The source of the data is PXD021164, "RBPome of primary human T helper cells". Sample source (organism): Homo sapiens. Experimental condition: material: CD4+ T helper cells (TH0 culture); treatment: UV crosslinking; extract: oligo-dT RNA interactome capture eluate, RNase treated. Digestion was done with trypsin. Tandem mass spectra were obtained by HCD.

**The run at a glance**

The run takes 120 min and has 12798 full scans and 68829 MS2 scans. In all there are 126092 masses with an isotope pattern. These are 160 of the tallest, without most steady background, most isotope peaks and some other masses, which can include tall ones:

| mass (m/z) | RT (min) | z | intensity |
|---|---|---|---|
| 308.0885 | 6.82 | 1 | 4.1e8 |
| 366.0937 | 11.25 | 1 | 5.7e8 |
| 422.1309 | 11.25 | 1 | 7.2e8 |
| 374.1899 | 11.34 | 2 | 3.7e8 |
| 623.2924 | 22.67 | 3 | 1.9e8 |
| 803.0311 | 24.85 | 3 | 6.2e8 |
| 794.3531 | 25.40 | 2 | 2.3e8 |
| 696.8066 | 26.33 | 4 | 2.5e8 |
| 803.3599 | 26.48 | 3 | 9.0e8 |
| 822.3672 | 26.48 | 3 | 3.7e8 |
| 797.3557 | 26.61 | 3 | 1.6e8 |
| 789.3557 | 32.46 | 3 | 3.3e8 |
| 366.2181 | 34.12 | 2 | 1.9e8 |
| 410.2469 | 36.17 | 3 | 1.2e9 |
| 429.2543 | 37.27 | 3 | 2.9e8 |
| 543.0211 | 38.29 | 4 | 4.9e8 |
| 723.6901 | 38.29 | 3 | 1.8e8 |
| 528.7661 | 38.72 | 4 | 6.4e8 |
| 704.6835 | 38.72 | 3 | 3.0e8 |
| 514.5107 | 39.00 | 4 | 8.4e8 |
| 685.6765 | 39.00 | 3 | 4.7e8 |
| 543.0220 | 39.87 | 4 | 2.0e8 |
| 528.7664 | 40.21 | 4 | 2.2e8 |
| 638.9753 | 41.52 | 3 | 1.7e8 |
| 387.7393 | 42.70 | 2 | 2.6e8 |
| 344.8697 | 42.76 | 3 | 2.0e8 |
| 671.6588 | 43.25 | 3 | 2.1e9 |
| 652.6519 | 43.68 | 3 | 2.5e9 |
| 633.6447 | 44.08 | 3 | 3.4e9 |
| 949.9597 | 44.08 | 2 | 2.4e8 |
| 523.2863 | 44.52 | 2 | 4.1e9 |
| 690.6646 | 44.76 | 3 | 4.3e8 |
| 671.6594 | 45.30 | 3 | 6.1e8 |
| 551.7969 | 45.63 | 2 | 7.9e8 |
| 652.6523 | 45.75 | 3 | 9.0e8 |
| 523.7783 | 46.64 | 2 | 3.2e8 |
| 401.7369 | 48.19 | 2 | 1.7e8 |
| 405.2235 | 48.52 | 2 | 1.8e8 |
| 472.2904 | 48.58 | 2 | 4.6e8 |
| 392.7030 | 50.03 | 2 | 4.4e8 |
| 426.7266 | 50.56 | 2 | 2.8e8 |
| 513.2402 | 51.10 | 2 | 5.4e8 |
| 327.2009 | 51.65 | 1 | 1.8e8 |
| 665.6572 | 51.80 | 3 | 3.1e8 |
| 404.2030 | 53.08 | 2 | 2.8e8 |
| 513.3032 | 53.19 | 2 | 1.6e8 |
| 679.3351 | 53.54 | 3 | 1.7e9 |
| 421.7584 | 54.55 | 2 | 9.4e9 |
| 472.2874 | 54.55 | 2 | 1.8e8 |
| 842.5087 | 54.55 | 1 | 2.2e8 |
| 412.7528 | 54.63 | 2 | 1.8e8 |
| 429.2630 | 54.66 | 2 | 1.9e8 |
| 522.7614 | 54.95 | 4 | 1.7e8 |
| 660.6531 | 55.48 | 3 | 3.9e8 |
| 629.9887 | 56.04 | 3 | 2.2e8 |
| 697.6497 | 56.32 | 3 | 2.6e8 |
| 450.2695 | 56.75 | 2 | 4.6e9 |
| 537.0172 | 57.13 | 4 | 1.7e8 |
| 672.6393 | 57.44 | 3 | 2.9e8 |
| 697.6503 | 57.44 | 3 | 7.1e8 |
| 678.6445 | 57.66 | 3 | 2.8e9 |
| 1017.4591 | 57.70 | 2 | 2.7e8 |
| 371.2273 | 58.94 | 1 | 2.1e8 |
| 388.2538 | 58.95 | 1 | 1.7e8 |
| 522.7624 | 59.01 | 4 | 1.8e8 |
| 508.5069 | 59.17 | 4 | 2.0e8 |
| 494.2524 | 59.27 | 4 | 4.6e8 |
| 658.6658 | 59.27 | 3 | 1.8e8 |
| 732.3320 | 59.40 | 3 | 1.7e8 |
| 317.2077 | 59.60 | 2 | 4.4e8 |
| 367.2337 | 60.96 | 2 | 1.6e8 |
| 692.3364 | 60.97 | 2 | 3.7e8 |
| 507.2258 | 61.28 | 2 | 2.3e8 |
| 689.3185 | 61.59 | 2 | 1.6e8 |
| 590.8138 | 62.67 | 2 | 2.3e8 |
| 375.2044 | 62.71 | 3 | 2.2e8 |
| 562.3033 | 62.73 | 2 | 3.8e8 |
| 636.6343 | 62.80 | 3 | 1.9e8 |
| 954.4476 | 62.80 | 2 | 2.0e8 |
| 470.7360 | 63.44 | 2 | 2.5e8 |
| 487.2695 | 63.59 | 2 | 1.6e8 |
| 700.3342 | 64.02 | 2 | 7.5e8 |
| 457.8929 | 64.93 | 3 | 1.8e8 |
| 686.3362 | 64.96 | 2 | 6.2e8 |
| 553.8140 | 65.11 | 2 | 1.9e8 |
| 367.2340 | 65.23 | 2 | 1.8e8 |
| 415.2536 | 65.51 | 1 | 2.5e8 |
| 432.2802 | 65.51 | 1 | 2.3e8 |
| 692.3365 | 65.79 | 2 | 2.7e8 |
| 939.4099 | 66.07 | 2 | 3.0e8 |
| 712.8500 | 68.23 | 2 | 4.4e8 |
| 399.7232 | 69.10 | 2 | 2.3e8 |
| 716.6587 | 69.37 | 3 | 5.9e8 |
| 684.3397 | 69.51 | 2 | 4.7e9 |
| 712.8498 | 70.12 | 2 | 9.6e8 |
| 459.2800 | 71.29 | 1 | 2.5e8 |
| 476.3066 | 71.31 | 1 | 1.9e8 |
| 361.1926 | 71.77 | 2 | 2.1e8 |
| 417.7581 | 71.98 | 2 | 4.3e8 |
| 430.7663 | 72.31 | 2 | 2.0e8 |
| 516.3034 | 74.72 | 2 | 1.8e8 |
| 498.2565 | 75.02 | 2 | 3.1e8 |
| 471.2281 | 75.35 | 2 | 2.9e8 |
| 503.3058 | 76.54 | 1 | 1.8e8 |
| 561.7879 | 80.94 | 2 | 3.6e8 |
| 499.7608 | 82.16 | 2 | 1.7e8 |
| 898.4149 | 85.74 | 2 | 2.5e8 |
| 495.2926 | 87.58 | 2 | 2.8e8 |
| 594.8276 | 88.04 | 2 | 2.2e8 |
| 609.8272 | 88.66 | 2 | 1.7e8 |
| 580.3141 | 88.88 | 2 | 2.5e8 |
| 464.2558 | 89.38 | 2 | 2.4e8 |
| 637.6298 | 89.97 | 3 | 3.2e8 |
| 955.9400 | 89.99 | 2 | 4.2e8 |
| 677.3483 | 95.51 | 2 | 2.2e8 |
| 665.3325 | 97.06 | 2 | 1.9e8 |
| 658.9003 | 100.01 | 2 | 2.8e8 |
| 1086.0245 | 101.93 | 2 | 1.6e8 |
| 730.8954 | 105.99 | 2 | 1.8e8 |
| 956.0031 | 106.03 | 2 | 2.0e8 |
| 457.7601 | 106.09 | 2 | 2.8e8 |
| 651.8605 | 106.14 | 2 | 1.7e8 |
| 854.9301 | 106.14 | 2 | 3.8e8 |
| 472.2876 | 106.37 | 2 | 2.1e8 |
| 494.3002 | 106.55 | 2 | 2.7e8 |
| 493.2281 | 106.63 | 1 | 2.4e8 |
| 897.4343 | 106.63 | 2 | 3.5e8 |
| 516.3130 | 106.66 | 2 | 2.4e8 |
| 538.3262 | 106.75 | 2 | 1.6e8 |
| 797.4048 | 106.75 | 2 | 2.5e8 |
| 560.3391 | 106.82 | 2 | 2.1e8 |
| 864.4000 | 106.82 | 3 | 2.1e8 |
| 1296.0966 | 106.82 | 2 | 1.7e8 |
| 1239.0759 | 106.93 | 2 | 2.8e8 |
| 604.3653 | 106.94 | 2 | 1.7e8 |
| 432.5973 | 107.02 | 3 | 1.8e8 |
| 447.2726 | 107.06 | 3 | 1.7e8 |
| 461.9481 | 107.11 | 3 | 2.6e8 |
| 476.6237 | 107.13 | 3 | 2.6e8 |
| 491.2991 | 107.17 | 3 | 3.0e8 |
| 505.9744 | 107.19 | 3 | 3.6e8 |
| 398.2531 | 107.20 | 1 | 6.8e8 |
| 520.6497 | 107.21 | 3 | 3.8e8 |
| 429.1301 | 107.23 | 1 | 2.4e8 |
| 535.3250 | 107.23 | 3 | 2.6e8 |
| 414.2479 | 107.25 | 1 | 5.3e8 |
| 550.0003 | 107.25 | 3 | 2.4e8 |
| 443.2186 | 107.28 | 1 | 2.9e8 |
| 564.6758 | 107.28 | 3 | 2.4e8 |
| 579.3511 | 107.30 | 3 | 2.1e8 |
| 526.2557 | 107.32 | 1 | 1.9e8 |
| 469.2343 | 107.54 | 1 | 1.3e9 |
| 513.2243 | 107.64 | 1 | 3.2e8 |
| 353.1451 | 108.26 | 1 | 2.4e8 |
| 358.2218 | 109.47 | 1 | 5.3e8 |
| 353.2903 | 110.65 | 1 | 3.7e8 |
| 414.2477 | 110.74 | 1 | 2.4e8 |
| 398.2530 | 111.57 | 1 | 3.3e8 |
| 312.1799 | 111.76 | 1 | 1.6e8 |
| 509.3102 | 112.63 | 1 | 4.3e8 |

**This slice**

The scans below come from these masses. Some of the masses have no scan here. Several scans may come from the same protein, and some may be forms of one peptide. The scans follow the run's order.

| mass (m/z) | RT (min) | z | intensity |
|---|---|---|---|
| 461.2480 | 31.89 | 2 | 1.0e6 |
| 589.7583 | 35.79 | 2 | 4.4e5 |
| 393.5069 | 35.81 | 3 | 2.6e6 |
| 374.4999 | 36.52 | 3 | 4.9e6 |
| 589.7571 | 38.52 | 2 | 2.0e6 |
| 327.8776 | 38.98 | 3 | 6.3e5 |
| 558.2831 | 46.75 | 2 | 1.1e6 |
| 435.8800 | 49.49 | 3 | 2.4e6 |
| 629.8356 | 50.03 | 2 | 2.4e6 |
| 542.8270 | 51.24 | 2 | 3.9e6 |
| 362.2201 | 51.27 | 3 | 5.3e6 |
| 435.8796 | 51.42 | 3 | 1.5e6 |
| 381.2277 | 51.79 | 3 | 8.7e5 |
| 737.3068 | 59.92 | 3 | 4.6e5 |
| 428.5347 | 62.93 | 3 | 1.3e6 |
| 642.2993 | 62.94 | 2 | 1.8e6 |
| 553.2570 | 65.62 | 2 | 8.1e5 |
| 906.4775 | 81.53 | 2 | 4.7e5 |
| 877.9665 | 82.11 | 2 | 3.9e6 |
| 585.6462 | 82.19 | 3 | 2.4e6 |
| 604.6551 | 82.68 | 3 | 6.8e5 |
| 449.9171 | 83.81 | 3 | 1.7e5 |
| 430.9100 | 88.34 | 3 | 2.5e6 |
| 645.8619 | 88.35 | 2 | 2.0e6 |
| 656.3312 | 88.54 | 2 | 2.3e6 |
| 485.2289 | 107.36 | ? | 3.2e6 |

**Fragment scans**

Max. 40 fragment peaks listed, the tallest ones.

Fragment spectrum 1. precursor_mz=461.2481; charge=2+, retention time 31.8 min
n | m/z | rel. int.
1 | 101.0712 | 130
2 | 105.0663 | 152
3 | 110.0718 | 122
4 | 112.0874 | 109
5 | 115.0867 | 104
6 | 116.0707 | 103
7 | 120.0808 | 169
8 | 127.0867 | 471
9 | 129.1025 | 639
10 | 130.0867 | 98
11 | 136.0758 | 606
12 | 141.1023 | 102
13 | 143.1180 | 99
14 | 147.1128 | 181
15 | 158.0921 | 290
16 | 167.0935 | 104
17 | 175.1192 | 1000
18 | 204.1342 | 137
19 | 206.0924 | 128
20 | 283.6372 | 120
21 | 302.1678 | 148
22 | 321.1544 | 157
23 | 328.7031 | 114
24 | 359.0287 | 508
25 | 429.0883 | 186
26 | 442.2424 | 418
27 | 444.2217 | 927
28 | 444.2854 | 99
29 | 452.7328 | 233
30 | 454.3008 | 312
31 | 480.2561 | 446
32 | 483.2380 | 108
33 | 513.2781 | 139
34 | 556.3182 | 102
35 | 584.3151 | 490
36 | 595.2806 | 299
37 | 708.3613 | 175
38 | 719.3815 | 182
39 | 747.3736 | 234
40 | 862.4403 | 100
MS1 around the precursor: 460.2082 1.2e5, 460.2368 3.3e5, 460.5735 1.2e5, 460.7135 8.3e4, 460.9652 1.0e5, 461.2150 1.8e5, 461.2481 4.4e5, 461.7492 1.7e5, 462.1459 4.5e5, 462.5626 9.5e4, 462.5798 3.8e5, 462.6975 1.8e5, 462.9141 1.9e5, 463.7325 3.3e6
Best candidate: [Carbamidomethyl]-RLDAAYR, probability 80%
From: YTH domain-containing family protein 2 (YTHDF2, Q9Y5A9) (or a close relative), if the peptide is right
Assignments: 175.1192 is y1, 136.0758 is imm Y, 584.3151 is b5, 480.2561 is y4, 442.2424 is b3, 595.2806 is y5, 158.0921 is y1-NH3, 747.3736 is b6, 452.7328 is prec-NH3++, 719.3815 is a6, 708.3613 is y6, 321.1544 is y2-NH3, 513.2781 is b4, 112.0874 is imm R-NH3, 556.3182 is a5

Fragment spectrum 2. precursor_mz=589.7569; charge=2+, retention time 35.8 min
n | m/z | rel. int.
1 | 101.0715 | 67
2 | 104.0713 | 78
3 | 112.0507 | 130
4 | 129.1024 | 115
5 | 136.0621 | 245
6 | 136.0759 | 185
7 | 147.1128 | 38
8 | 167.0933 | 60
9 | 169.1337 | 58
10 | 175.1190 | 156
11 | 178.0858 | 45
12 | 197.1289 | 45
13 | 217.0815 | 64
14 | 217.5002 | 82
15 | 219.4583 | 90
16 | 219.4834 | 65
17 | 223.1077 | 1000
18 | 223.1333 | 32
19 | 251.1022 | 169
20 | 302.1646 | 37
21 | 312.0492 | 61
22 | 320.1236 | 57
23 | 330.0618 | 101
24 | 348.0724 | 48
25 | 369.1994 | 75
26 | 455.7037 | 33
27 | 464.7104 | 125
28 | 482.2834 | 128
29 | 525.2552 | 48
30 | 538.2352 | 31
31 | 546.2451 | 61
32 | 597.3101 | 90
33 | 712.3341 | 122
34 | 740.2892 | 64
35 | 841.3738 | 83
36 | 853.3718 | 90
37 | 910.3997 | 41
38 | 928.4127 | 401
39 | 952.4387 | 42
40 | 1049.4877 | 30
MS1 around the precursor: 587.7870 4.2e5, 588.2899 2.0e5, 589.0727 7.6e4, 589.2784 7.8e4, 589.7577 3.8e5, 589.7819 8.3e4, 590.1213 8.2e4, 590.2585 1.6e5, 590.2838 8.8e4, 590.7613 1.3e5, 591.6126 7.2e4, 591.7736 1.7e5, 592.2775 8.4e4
Best candidate: SYSEDDIH[Carbamidomethyl]R, probability 90%
From: YTH domain-containing family protein 2 (YTHDF2, Q9Y5A9) (or a close relative)
Assignments: 223.1077 is a2, 928.4127 is y7, 136.0759 is imm Y, 251.1022 is b2, 175.1190 is y1, 482.2834 is y3, 464.7104 is y7++, 712.3341 is y5, 597.3101 is y4, 841.3738 is y6, 369.1994 is y2, 217.0815 is internal-SE, 546.2451 is y8++, 320.1236 is b3-H2O, 910.3997 is y7-H2O, 455.7037 is y7-H2O++

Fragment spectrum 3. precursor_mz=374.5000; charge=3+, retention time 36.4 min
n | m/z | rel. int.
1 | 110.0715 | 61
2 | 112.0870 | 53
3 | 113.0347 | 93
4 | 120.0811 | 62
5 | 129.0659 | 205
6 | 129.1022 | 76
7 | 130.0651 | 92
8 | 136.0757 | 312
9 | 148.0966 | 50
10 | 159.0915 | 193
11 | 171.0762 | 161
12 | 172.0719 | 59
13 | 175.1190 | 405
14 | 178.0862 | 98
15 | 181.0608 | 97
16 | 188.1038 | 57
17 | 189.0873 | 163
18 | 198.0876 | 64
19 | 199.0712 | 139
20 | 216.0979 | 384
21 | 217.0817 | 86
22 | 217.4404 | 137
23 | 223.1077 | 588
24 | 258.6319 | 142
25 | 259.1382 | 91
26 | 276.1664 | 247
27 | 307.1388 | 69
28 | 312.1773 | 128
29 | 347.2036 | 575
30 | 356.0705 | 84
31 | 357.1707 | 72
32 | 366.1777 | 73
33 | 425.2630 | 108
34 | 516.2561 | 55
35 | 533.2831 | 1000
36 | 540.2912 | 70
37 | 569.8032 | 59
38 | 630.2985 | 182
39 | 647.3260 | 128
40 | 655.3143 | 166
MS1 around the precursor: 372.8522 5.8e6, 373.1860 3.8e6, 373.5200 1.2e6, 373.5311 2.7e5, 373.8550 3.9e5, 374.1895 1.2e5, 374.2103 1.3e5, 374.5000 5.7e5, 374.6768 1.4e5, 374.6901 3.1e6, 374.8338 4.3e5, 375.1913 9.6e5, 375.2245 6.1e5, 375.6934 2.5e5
Compared with scan 2, the neutral mass is about 57.02 Da lighter. Recurring here: scan 2's y1. Shifted by that mass: scan 2's y2 to 312.1773, y3 to 425.2630, y4 to 540.2912, y5 to 655.3143.
Best candidate: SYSEDDIHR, probability 99%
From: YTH domain-containing family protein 2 (YTHDF2, Q9Y5A9) (or a close relative)
Assignments: 223.1077 is a2, 175.1190 is y1, 136.0757 is imm Y, 655.3143 is y5, 312.1773 is y2, 425.2630 is y3, 366.1777 is internal-DIH, 540.2912 is y4, 110.0715 is imm H, 112.0870 is imm R-NH3

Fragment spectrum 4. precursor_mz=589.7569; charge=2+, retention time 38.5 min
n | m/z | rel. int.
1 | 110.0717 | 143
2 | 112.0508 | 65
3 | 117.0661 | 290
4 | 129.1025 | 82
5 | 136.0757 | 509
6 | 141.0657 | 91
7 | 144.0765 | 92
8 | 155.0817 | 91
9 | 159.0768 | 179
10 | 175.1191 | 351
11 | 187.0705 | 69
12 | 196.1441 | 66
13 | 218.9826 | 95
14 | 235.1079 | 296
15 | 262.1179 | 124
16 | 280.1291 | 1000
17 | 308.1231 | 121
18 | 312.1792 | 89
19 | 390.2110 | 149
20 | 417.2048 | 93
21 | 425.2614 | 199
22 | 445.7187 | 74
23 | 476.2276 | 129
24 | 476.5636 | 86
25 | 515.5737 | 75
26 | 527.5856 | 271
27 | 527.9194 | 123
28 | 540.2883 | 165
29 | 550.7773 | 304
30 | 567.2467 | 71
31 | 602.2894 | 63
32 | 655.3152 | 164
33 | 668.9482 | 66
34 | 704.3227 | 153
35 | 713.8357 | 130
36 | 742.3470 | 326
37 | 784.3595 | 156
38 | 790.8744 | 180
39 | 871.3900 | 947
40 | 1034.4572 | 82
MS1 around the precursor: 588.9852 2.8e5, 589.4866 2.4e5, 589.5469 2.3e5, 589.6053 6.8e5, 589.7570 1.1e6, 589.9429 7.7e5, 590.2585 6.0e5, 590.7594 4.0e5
Compared with scan 3, this peptide measures about 57.02 Da heavier. Recurring here: that scan's y1, y2, y3, y4 and y5.
Best candidate: [Carbamidomethyl]-SYSEDDIHR, probability 85%
From: YTH domain-containing family protein 2 (YTHDF2, Q9Y5A9) (or a close relative)
Assignments: 280.1291 is a2, 871.3900 is y7, 136.0757 is imm Y, 175.1191 is y1, 117.0661 is a1, 425.2614 is y3, 540.2883 is y4, 655.3152 is y5, 784.3595 is y6, 110.0717 is imm H, 308.1231 is b2, 312.1792 is y2, 1034.4572 is y8

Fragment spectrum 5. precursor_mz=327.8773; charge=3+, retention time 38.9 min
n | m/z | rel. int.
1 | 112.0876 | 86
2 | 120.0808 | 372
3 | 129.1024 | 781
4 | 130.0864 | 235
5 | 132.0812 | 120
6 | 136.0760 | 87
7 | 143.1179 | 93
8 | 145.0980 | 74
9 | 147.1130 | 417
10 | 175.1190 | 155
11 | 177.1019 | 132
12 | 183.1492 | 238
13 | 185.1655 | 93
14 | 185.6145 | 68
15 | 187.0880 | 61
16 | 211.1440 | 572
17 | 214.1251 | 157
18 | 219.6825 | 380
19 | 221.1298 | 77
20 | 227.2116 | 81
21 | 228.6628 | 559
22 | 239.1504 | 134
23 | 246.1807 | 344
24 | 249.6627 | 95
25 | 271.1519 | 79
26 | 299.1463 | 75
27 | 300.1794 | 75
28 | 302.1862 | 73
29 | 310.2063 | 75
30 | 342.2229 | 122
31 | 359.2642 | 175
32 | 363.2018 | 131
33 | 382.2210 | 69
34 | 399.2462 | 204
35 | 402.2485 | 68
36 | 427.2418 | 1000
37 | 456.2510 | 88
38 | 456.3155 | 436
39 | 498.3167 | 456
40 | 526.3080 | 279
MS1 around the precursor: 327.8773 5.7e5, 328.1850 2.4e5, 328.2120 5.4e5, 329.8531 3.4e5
Best candidate: [Carbamidomethyl]-VRGGVPLVK, probability 65%
From: Eukaryotic translation initiation factor 3 subunit C (EIF3C, Q99613) (or a close relative), if the peptide is right
Assignments: 427.2418 is b4, 129.1024 is a1, 211.1440 is internal-PL, 228.6628 is y4++, 498.3167 is a5, 456.3155 is y4, 147.1130 is y1, 246.1807 is y2, 526.3080 is b5, 183.1492 is internal-PL-CO, 130.0864 is y1-NH3, 399.2462 is a4, 359.2642 is y3, 214.1251 is b4++, 177.1019 is b3-NH3++, 342.2229 is a3, 112.0876 is imm R-NH3, 271.1519 is internal-RGG, 185.6145 is b3++

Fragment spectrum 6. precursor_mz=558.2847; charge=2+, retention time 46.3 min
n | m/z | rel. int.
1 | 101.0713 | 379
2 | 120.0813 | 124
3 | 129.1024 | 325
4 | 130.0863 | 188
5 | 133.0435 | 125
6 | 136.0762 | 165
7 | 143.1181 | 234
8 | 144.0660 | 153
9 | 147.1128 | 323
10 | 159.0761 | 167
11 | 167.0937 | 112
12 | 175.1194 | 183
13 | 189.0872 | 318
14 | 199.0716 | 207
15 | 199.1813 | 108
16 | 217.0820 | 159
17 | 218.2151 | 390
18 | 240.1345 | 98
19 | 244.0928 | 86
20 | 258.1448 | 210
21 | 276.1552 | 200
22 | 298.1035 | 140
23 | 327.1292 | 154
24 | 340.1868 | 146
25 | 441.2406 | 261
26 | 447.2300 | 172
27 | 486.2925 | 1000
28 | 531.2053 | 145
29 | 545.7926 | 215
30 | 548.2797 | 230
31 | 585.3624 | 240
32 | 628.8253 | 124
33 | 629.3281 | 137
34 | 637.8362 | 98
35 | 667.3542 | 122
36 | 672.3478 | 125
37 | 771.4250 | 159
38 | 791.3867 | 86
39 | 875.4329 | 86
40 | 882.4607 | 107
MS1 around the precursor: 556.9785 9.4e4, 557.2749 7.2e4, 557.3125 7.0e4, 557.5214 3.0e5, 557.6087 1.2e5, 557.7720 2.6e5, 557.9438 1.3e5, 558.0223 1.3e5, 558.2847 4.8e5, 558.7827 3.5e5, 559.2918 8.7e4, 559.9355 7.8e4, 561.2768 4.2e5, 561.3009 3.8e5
Best candidate: DTQE[Carbamidomethyl]VPLEK, probability 90%
From: YTH domain-containing family protein 2 (YTHDF2, Q9Y5A9) (or a close relative)
Assignments: 486.2925 is y4, 101.0713 is imm Q, 129.1024 is y1-H2O, 147.1128 is y1, 189.0872 is a2, 441.2406 is y7-H2O++, 585.3624 is y5, 258.1448 is y2-H2O, 199.0716 is b2-H2O, 276.1552 is y2, 130.0863 is y1-NH3, 771.4250 is y6, 217.0820 is b2, 327.1292 is b3-H2O, 340.1868 is internal-PLE, 531.2053 is b4, 882.4607 is y7-NH3

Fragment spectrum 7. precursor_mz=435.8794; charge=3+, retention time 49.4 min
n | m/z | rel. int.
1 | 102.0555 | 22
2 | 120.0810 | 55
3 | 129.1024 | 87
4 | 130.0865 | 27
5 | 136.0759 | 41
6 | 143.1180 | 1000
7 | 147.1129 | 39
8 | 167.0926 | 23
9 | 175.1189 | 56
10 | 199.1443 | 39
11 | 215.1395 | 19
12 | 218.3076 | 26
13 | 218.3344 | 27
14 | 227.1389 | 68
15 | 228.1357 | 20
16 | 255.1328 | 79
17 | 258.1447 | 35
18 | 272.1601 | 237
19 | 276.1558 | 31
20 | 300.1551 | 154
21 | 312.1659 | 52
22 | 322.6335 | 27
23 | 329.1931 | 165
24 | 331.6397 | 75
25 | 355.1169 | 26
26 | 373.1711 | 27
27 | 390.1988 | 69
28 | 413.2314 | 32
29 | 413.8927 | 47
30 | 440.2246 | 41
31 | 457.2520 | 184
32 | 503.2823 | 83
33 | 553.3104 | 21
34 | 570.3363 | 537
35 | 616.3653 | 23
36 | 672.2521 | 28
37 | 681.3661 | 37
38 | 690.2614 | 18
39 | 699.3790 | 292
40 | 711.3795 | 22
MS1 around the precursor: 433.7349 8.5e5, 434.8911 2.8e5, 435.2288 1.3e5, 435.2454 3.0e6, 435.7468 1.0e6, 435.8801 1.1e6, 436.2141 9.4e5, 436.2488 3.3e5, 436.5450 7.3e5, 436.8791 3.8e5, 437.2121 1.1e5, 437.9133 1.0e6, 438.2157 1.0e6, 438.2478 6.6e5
Best candidate: TC[Carbamidomethyl]H[Carbamidomethyl]SFIINEK, probability 30% / [Carbamidomethyl]-TC[Carbamidomethyl]HSFIINEK, probability 10%
Localization is not certain.
From: Eukaryotic translation initiation factor 3 subunit C (EIF3C, Q99613) (or a close relative), if the peptide is right
Assignments (first sequence): 129.1024 is y1-H2O, 503.2823 is y4, 390.1988 is y3, 120.0810 is imm F, 147.1129 is y1, 258.1447 is y2-H2O, 276.1558 is y2, 672.2521 is b5-H2O, 130.0865 is y1-NH3, 373.1711 is y3-NH3, 616.3653 is y5, 102.0555 is imm E, 690.2614 is b5

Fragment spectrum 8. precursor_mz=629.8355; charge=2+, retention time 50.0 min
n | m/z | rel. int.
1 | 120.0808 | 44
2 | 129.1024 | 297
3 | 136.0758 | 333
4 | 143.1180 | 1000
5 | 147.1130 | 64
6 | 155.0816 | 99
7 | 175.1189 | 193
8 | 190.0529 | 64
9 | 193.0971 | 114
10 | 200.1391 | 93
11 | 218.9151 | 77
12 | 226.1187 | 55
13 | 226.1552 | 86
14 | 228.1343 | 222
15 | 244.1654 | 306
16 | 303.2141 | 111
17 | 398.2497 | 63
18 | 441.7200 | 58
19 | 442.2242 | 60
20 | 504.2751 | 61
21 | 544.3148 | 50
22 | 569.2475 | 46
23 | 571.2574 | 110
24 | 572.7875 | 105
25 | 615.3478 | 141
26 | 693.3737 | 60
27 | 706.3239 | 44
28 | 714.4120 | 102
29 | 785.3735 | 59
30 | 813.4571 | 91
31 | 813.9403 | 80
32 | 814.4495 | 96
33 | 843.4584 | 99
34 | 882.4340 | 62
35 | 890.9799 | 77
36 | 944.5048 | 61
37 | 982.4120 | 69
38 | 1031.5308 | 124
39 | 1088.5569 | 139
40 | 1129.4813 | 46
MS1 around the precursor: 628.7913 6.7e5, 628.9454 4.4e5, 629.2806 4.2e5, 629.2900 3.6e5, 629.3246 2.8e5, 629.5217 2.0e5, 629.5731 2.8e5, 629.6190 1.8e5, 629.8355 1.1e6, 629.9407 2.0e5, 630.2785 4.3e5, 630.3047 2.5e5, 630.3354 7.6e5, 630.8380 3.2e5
Best candidate: [Carbamidomethyl]-LGSTEVASNVPK, probability 85%
From: YTH domain-containing family protein 2 (YTHDF2, Q9Y5A9)
Assignments: 143.1180 is a1, 244.1654 is y2, 129.1024 is y1-H2O, 228.1343 is b2, 615.3478 is y6, 1088.5569 is y11, 1031.5308 is y10, 714.4120 is y7, 843.4584 is y8, 200.1391 is a2, 226.1552 is y2-H2O, 147.1130 is y1, 944.5048 is y9, 544.3148 is y5

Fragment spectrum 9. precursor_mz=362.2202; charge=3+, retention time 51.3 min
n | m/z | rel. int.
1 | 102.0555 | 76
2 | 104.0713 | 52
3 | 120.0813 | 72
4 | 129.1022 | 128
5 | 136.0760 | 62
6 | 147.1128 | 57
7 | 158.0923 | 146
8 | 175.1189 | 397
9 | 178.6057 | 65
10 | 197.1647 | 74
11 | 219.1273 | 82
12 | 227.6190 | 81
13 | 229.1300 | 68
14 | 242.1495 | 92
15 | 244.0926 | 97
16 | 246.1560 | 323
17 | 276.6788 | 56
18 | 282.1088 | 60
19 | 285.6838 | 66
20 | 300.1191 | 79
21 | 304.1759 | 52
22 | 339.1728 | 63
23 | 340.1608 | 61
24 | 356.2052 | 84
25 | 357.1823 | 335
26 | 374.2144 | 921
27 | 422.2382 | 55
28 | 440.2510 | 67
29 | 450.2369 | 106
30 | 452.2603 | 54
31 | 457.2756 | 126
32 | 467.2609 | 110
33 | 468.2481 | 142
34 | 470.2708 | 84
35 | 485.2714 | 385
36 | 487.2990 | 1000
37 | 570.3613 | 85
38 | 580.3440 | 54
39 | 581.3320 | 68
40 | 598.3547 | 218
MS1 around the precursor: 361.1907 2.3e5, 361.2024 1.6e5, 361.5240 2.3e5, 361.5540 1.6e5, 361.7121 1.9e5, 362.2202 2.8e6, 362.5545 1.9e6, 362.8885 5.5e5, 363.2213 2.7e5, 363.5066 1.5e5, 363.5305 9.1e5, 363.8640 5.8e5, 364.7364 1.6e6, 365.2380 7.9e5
Best candidate: KLNEILQAR, probability 99%
From: Eukaryotic translation initiation factor 3 subunit C (EIF3C, Q99613) (or a close relative)
Assignments: 487.2990 is y4, 374.2144 is y3, 175.1189 is y1, 485.2714 is b4, 246.1560 is y2, 598.3547 is b5, 158.0923 is y1-NH3, 468.2481 is b4-NH3, 457.2756 is a4, 467.2609 is b4-H2O, 244.0926 is internal-NE, 242.1495 is internal-LQ, 570.3613 is a5, 470.2708 is y4-NH3, 356.2052 is y3-H2O, 102.0555 is imm E, 229.1300 is y2-NH3, 581.3320 is b5-NH3, 422.2382 is y7++, 580.3440 is b5-H2O

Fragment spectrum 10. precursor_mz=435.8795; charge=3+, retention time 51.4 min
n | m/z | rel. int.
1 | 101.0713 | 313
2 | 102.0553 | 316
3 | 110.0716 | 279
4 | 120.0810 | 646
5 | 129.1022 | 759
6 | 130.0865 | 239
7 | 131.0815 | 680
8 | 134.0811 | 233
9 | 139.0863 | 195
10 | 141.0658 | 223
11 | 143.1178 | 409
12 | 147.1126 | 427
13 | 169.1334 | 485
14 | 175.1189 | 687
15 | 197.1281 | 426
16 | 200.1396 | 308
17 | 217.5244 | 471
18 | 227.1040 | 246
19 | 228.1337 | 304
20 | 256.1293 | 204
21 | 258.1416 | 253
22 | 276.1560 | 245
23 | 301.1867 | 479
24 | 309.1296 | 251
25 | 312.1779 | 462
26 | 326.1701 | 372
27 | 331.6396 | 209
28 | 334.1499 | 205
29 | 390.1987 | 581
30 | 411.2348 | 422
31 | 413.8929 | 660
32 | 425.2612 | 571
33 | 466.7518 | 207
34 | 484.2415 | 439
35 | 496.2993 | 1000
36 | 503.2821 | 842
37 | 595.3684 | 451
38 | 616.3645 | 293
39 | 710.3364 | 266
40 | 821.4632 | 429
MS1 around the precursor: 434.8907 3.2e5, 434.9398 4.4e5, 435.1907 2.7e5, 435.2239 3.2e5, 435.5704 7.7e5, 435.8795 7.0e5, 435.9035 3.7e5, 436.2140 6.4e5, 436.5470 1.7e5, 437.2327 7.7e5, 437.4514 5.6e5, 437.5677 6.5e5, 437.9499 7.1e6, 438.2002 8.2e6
Best candidate: TC[Carbamidomethyl]H[Carbamidomethyl]SFIINEK, probability 55% / [Carbamidomethyl]-TC[Carbamidomethyl]HSFIINEK, probability 15%
Localization is not certain.
From: Eukaryotic translation initiation factor 3 subunit C (EIF3C, Q99613) (or a close relative), if the peptide is right
Assignments (first sequence): 503.2821 is y4, 129.1022 is y1-H2O, 120.0810 is imm F, 390.1987 is y3, 147.1126 is y1, 102.0553 is imm E, 616.3645 is y5, 110.0716 is imm H, 258.1416 is y2-H2O, 276.1560 is y2, 130.0865 is y1-NH3

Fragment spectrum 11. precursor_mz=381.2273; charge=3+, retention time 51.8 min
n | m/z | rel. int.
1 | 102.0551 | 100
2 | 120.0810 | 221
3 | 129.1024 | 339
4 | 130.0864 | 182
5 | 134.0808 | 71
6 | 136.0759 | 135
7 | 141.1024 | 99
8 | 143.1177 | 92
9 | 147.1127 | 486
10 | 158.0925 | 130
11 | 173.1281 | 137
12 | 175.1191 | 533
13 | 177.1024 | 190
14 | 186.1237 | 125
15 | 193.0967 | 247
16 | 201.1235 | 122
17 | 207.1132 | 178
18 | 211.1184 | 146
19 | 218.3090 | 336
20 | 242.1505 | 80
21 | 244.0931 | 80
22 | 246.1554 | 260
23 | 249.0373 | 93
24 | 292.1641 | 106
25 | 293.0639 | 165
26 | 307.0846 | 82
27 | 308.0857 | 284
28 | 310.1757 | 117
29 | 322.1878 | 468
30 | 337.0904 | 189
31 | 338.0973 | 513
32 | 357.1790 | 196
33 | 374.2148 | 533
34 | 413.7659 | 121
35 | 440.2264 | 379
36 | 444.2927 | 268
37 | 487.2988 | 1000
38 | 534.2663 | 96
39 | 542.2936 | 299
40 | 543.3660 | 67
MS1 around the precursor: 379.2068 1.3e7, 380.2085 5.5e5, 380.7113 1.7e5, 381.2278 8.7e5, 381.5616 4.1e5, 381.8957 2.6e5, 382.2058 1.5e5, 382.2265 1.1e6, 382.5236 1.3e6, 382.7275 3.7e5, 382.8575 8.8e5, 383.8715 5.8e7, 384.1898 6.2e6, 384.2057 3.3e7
Best candidate: [Carbamidomethyl]-KLNEILQAR, probability 40% / KLNE[Carbamidomethyl]ILQAR, probability 35% / K[Carbamidomethyl]LNEILQAR, probability 10%
Localization is not certain.
From: Eukaryotic translation initiation factor 3 subunit C (EIF3C, Q99613) (or a close relative)
Assignments (first sequence): 487.2988 is y4, 175.1191 is y1, 374.2148 is y3, 542.2936 is b4, 246.1554 is y2, 357.1790 is internal-LNE, 158.0925 is y1-NH3, 186.1237 is b1, 102.0551 is imm E, 141.1024 is b2-H2O++

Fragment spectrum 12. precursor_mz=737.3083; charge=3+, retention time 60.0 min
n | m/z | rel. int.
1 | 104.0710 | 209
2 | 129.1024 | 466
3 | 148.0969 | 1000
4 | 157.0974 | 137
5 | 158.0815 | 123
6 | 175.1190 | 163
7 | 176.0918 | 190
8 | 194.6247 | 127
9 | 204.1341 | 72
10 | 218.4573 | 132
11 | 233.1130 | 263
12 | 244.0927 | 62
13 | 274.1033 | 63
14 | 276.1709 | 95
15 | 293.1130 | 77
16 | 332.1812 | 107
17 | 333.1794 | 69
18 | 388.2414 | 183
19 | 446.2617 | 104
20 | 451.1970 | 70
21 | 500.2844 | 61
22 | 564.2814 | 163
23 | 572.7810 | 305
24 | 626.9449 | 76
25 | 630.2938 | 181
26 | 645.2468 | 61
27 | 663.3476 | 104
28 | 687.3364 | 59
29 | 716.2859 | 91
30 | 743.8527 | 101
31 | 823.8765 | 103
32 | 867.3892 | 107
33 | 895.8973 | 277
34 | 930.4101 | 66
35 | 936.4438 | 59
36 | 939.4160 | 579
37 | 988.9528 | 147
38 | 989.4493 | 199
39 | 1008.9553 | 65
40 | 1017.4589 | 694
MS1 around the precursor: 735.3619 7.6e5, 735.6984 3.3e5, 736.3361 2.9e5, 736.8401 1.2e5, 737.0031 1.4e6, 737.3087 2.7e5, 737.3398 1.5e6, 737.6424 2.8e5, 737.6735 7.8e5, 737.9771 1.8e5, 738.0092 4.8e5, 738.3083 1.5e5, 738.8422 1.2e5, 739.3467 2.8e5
Best candidate: SE[Carbamidomethyl]QDQAENEGEDSAVLM[Oxidation]ER, probability 20% / [Carbamidomethyl]-SEQDQAENEGEDSAVLM[Oxidation]ER, probability 20%
Localization is not certain.
From: Eukaryotic translation initiation factor 3 subunit C (EIF3C, Q99613) (or a close relative), if the peptide is right
Assignments (first sequence): 175.1190 is y1, 564.2814 is y4, 332.1812 is y5++, 663.3476 is y5, 716.2859 is b6, 451.1970 is y3, 274.1033 is b2, 645.2468 is b5, 500.2844 is y4-CH4SO, 936.4438 is y8

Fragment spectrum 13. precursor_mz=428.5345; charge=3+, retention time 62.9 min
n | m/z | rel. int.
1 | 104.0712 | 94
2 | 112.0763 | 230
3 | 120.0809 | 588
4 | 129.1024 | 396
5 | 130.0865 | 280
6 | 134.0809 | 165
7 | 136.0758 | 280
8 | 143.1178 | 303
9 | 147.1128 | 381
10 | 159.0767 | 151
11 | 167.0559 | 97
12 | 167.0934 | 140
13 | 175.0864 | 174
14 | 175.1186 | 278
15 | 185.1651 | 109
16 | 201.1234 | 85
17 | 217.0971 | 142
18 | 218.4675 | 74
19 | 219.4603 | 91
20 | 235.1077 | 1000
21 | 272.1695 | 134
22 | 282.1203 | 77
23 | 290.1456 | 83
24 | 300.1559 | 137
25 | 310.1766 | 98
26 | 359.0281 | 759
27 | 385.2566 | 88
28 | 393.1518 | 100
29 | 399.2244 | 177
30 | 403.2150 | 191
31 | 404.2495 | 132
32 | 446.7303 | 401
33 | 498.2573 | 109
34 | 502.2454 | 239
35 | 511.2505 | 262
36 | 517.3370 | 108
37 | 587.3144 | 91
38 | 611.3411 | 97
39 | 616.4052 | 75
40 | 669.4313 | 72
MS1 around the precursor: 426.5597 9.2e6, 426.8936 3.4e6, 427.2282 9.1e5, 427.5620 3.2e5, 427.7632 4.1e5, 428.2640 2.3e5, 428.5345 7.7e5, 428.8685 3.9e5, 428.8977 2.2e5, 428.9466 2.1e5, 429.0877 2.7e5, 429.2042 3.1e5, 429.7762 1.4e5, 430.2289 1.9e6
Best candidate: DFESH[Carbamidomethyl]ITSYK, probability 90%
From: Eukaryotic translation initiation factor 3 subunit C (EIF3C, Q99613) (or a close relative)
Assignments: 235.1077 is a2, 120.0809 is imm F, 446.7303 is y7++, 129.1024 is y1-H2O, 147.1128 is y1, 136.0758 is imm Y, 130.0865 is y1-NH3, 511.2505 is y8++, 502.2454 is y8-H2O++, 403.2150 is y6++, 498.2573 is y4, 310.1766 is y2, 611.3411 is y5, 282.1203 is internal-SH[Carbamidomethyl]

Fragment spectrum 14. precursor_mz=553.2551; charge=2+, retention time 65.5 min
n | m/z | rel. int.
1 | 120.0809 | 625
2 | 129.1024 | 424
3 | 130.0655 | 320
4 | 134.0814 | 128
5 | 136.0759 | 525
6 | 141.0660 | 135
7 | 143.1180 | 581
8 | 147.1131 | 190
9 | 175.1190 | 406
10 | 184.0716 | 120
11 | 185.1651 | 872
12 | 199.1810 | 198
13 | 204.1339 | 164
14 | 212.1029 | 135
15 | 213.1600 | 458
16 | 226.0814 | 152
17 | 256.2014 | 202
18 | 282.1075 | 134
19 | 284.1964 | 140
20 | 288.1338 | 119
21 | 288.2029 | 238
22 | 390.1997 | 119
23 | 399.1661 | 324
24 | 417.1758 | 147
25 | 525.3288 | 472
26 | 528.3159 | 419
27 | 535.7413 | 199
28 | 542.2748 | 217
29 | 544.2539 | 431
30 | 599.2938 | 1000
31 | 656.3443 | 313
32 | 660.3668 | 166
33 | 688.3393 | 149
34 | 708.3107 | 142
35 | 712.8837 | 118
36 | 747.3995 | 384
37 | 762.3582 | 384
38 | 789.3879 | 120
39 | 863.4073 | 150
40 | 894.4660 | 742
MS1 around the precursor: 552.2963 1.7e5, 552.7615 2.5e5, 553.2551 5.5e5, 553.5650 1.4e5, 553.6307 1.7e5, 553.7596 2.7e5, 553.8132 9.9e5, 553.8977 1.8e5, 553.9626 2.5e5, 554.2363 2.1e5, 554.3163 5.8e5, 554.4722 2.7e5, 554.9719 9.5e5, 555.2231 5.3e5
Best candidate: [Carbamidomethyl]-QGTYGGYFR, probability 45%
From: Eukaryotic translation initiation factor 3 subunit C (EIF3C, Q99613) (or a close relative), if the peptide is right
Assignments: 599.2938 is y5, 120.0809 is imm F, 136.0759 is imm Y, 544.2539 is prec-H2O++, 175.1190 is y1, 762.3582 is y6, 542.2748 is y4, 226.0814 is b2-NH3, 863.4073 is y7

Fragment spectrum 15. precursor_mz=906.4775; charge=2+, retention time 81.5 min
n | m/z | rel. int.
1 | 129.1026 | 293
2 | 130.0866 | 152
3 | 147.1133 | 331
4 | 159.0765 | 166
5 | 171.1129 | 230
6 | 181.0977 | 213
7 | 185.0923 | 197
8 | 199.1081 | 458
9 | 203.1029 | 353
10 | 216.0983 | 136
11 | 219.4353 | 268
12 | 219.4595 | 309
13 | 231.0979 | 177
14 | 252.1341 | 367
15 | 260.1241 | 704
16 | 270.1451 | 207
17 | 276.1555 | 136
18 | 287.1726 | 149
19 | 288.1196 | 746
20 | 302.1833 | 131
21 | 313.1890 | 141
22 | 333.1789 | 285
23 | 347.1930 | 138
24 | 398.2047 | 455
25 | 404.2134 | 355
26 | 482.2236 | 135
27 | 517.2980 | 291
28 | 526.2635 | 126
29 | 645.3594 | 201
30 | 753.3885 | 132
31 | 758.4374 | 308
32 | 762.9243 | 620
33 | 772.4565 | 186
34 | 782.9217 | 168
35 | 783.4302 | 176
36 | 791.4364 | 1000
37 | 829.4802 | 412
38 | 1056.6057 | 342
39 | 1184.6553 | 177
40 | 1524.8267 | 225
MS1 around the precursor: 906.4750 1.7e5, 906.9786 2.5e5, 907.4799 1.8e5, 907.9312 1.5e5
Best candidate: TEPTAQQNLALQLAE[Carbamidomethyl]K, probability 70%
From: Eukaryotic translation initiation factor 3 subunit C (EIF3C, Q99613) (or a close relative), if the peptide is right
Assignments: 791.4364 is y14++, 199.1081 is internal-PT, 398.2047 is internal-PTAQ, 829.4802 is y7, 252.1341 is internal-PTA-H2O, 404.2134 is y3, 203.1029 is a2, 1056.6057 is y9, 147.1133 is y1, 758.4374 is y6, 129.1026 is y1-H2O, 517.2980 is y4, 333.1789 is y2, 171.1129 is internal-PT-CO, 181.0977 is internal-PT-H2O, 270.1451 is internal-PTA, 645.3594 is y5, 231.0979 is b2, 1184.6553 is y10, 783.4302 is y14-NH3++ 13C, 782.9217 is y14-NH3++, 130.0866 is y1-NH3, 313.1890 is internal-ALQ, 482.2236 is b5-H2O, 526.2635 is internal-PTAQQ

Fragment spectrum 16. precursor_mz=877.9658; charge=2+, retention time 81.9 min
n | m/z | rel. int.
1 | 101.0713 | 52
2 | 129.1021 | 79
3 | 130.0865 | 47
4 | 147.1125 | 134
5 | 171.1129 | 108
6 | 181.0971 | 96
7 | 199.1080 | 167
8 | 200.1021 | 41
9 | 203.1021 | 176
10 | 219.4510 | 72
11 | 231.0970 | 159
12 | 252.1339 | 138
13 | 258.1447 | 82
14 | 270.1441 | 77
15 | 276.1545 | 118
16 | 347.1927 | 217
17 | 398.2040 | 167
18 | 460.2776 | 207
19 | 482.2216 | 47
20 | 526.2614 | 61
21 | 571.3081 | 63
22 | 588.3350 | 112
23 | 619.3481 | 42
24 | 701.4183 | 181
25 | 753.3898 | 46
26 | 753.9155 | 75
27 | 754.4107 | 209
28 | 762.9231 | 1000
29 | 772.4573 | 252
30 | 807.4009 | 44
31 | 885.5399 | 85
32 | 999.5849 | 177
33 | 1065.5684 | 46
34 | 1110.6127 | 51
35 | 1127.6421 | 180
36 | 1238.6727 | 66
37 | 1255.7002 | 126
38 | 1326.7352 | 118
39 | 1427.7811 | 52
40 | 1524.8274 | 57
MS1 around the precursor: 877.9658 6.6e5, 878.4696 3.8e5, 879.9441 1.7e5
Best candidate: TEPTAQQNLALQLAEK, probability 99%
From: Eukaryotic translation initiation factor 3 subunit C (EIF3C, Q99613) (or a close relative)
Assignments: 762.9231 is y14++, 772.4573 is y7, 347.1927 is y3, 754.4107 is y14-NH3++, 460.2776 is y4, 701.4183 is y6, 1127.6421 is y10, 999.5849 is y9, 203.1021 is a2, 398.2040 is internal-PTAQ, 199.1080 is internal-PT, 231.0970 is b2, 252.1339 is internal-PTA-H2O, 147.1125 is y1, 1255.7002 is y11, 1326.7352 is y12, 276.1545 is y2, 588.3350 is y5, 171.1129 is internal-PT-CO, 181.0971 is internal-PT-H2O, 885.5399 is y8, 258.1447 is y2-H2O, 129.1021 is y1-H2O, 270.1441 is internal-PTA, 753.9155 is y14-H2O++, 1238.6727 is y11-NH3, 571.3081 is y5-NH3, 526.2614 is internal-PTAQQ, 1524.8274 is y14, 101.0713 is imm Q, 1427.7811 is y13, 1110.6127 is y10-NH3, 482.2216 is b5-H2O, 130.0865 is y1-NH3, 619.3481 is y11-H2O++, 200.1021 is internal-AQ

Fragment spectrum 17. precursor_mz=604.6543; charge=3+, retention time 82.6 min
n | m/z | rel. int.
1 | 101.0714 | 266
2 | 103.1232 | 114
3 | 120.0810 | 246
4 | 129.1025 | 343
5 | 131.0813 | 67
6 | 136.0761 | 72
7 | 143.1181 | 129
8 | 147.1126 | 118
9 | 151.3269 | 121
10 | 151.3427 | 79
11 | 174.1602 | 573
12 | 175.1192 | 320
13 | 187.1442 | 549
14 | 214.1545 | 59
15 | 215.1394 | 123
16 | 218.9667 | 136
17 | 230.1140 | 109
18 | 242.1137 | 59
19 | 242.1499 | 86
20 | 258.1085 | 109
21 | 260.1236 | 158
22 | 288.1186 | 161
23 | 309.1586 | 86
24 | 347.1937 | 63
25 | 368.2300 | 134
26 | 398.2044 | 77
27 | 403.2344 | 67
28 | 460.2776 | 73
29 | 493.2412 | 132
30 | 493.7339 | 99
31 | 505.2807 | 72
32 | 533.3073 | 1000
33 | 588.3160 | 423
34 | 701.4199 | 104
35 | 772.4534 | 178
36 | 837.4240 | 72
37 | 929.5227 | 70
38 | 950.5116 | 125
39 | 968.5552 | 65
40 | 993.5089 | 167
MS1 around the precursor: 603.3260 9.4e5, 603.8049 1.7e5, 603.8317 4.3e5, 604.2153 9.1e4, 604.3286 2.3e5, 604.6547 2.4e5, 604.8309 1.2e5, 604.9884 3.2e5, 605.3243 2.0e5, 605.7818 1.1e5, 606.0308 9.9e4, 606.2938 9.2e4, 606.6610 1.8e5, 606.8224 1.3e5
Best candidate: [Carbamidomethyl]-TEPTAQQNLALQLAEK, probability 25% / TE[Carbamidomethyl]PTAQQNLALQLAEK, probability 15%
Localization is not certain.
From: Eukaryotic translation initiation factor 3 subunit C (EIF3C, Q99613) (or a close relative), if the peptide is right
Assignments (first sequence): 129.1025 is y1-H2O, 101.0714 is imm Q, 772.4534 is y7, 288.1186 is b2, 260.1236 is a2, 147.1126 is y1, 701.4199 is y6, 460.2776 is y4, 131.0813 is a1, 347.1937 is y3

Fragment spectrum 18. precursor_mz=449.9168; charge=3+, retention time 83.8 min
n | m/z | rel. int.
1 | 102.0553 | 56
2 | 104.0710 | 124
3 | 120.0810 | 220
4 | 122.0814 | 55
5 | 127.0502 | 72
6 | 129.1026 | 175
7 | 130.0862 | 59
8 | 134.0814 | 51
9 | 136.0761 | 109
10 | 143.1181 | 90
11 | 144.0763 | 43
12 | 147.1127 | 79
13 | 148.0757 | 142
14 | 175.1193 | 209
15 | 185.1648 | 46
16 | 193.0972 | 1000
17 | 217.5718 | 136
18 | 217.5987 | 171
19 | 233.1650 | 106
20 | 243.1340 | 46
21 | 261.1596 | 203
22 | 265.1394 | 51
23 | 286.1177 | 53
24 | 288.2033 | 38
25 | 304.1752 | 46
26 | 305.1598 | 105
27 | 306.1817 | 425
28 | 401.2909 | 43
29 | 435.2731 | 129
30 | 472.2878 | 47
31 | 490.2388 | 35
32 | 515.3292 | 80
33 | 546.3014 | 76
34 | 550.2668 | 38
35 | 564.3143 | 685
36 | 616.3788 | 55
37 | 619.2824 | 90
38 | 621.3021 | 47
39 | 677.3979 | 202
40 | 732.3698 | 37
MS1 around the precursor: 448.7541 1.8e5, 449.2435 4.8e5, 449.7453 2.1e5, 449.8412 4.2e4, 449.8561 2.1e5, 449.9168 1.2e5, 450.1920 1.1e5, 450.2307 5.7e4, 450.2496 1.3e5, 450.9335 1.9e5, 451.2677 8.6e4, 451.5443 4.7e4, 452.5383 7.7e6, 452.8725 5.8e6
Best candidate: RFE[Carbamidomethyl]ELTNLIR, probability 45% / RFEE[Carbamidomethyl]LTNLIR, probability 25% / [Carbamidomethyl]-RFEELTNLIR, probability 5%
Localization is not certain.
From: Eukaryotic translation initiation factor 3 subunit C (EIF3C, Q99613) (or a close relative), if the peptide is right
Assignments (first sequence): 120.0810 is imm F, 175.1193 is y1, 619.2824 is b4, 515.3292 is y4, 102.0553 is imm E, 616.3788 is y5, 304.1752 is b2, 401.2909 is y3, 144.0763 is b2-NH3++, 288.2033 is y2, 732.3698 is b5, 490.2388 is b3

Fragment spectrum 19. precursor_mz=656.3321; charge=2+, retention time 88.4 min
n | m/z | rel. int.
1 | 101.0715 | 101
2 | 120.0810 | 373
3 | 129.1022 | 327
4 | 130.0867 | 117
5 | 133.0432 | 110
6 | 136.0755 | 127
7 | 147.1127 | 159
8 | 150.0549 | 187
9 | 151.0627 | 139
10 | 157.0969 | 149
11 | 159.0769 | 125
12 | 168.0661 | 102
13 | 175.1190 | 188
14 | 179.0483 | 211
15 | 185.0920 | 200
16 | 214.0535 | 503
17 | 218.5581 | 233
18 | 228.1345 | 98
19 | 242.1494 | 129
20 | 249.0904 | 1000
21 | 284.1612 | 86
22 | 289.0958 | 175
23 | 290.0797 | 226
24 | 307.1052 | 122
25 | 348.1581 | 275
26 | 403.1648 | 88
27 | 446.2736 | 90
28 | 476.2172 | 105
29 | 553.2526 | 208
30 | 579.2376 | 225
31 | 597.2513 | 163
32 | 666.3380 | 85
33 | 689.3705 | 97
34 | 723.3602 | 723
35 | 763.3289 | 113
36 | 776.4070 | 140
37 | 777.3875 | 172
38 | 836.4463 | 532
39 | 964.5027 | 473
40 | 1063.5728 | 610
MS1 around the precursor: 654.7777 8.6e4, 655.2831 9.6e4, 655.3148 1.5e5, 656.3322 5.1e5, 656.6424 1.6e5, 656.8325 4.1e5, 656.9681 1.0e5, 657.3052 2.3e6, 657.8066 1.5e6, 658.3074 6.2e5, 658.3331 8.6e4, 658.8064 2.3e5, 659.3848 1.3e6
Best candidate: TM[Oxidation]VQLGIC[Carbamidomethyl]AFR, probability 99%
From: Eukaryotic translation initiation factor 3 subunit C (EIF3C, Q99613) (or a close relative)
Assignments: 249.0904 is b2, 723.3602 is y6, 1063.5728 is y9, 836.4463 is y7, 964.5027 is y8, 120.0810 is imm F, 348.1581 is b3, 553.2526 is y4, 185.0920 is b2-CH4SO, 175.1190 is y1, 242.1494 is internal-QL, 133.0432 is imm C(cam), 476.2172 is b4, 101.0715 is imm Q, 228.1345 is internal-VQ, 284.1612 is b3-CH4SO, 666.3380 is y5

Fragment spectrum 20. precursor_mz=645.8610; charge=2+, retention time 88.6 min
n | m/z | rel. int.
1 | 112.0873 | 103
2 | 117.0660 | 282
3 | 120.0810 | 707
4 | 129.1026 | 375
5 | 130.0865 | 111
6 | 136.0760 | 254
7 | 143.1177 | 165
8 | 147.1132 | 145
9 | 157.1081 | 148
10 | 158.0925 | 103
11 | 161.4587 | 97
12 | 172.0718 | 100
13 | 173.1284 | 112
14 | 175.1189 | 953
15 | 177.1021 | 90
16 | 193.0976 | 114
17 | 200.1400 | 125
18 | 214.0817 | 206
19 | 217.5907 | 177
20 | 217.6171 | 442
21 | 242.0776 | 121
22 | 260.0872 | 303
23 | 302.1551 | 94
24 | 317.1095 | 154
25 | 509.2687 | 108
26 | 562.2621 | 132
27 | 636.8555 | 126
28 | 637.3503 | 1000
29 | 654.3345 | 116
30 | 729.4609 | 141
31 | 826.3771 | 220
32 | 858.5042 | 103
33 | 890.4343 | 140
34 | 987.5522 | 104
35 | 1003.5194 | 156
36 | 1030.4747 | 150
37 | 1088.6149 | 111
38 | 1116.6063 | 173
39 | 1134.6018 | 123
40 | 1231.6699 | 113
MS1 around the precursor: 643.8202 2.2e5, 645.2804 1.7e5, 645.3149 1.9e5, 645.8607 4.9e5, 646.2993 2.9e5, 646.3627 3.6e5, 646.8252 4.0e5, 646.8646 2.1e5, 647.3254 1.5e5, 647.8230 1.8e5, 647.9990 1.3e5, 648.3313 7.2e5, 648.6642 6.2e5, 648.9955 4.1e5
Best candidate: RFEELTNLIR, probability 99%
From: Eukaryotic translation initiation factor 3 subunit C (EIF3C, Q99613) (or a close relative)
Assignments: 637.3503 is prec-NH3++, 175.1189 is y1, 120.0810 is imm F, 1116.6063 is b9, 1003.5194 is b8, 157.1081 is y1-H2O, 729.4609 is y6, 890.4343 is b7, 562.2621 is b4, 636.8555 is prec-H2O++, 1088.6149 is a9, 987.5522 is y8, 112.0873 is imm R-NH3, 158.0925 is y1-NH3, 858.5042 is y7

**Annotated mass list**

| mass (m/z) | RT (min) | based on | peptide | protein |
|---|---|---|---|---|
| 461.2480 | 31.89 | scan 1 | [Carbamidomethyl]-RLDAAYR (uncertain) | YTHDF2 (or a close relative), if the peptide is right |
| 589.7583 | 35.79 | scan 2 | SYSEDDIH[Carbamidomethyl]R | YTHDF2 (or a close relative) |
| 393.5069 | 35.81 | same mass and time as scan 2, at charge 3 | SYSEDDIH[Carbamidomethyl]R | YTHDF2 (or a close relative) |
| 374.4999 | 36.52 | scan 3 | SYSEDDIHR | YTHDF2 (or a close relative) |
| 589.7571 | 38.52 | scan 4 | [Carbamidomethyl]-SYSEDDIHR | YTHDF2 (or a close relative) |
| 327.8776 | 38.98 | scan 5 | [Carbamidomethyl]-VRGGVPLVK (uncertain) | EIF3C (or a close relative), if the peptide is right |
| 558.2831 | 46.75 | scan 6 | DTQE[Carbamidomethyl]VPLEK | YTHDF2 (or a close relative) |
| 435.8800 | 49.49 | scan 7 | TC[Carbamidomethyl]H[Carbamidomethyl]SFIINEK (only a guess) | EIF3C (or a close relative), if the peptide is right |
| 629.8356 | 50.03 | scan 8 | [Carbamidomethyl]-LGSTEVASNVPK | YTHDF2 |
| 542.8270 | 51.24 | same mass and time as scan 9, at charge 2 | KLNEILQAR | EIF3C (or a close relative) |
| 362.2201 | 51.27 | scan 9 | KLNEILQAR | EIF3C (or a close relative) |
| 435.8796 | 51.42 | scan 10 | TC[Carbamidomethyl]H[Carbamidomethyl]SFIINEK (uncertain) | EIF3C (or a close relative), if the peptide is right |
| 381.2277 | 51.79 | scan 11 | [Carbamidomethyl]-KLNEILQAR (site uncertain) | EIF3C (or a close relative) |
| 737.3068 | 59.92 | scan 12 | SE[Carbamidomethyl]QDQAENEGEDSAVLM[Oxidation]ER (only a guess) | EIF3C (or a close relative), if the peptide is right |
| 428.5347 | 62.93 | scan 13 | DFESH[Carbamidomethyl]ITSYK | EIF3C (or a close relative) |
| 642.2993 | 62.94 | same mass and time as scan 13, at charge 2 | DFESH[Carbamidomethyl]ITSYK | EIF3C (or a close relative) |
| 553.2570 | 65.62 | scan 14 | [Carbamidomethyl]-QGTYGGYFR (only a guess) | EIF3C (or a close relative), if the peptide is right |
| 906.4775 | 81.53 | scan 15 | TEPTAQQNLALQLAE[Carbamidomethyl]K (uncertain) | EIF3C (or a close relative), if the peptide is right |
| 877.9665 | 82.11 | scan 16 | TEPTAQQNLALQLAEK | EIF3C (or a close relative) |
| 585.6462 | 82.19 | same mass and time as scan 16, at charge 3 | TEPTAQQNLALQLAEK | EIF3C (or a close relative) |
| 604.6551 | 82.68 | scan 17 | [Carbamidomethyl]-TEPTAQQNLALQLAEK (only a guess) | EIF3C (or a close relative), if the peptide is right |
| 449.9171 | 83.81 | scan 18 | RFE[Carbamidomethyl]ELTNLIR (only a guess) | EIF3C (or a close relative), if the peptide is right |
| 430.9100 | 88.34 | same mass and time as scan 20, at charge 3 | RFEELTNLIR | EIF3C (or a close relative) |
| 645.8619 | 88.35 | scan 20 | RFEELTNLIR | EIF3C (or a close relative) |
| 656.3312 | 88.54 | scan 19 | TM[Oxidation]VQLGIC[Carbamidomethyl]AFR | EIF3C (or a close relative) |
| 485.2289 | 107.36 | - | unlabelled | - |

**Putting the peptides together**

- Scans 2, 3, 4, 6 and 8: 3 peptides of YTH domain-containing family protein 2 (YTHDF2, Q9Y5A9). These scans cover residues 194-205, 417-425 and 528-536 of its 579 residues. 2 of the peptides could also come from a close relative. Scan 1 may belong here too.
- Scans 9, 11, 13, 16, 19 and 20: 5 peptides of Eukaryotic translation initiation factor 3 subunit C (EIF3C, Q99613). These scans cover residues 56-65, 151-160, 332-340, 612-622 and 847-862 of its 913 residues. Each could also come from a close relative. Scans 5, 7, 10, 12, 14, 15, 17 and 18 may belong here too.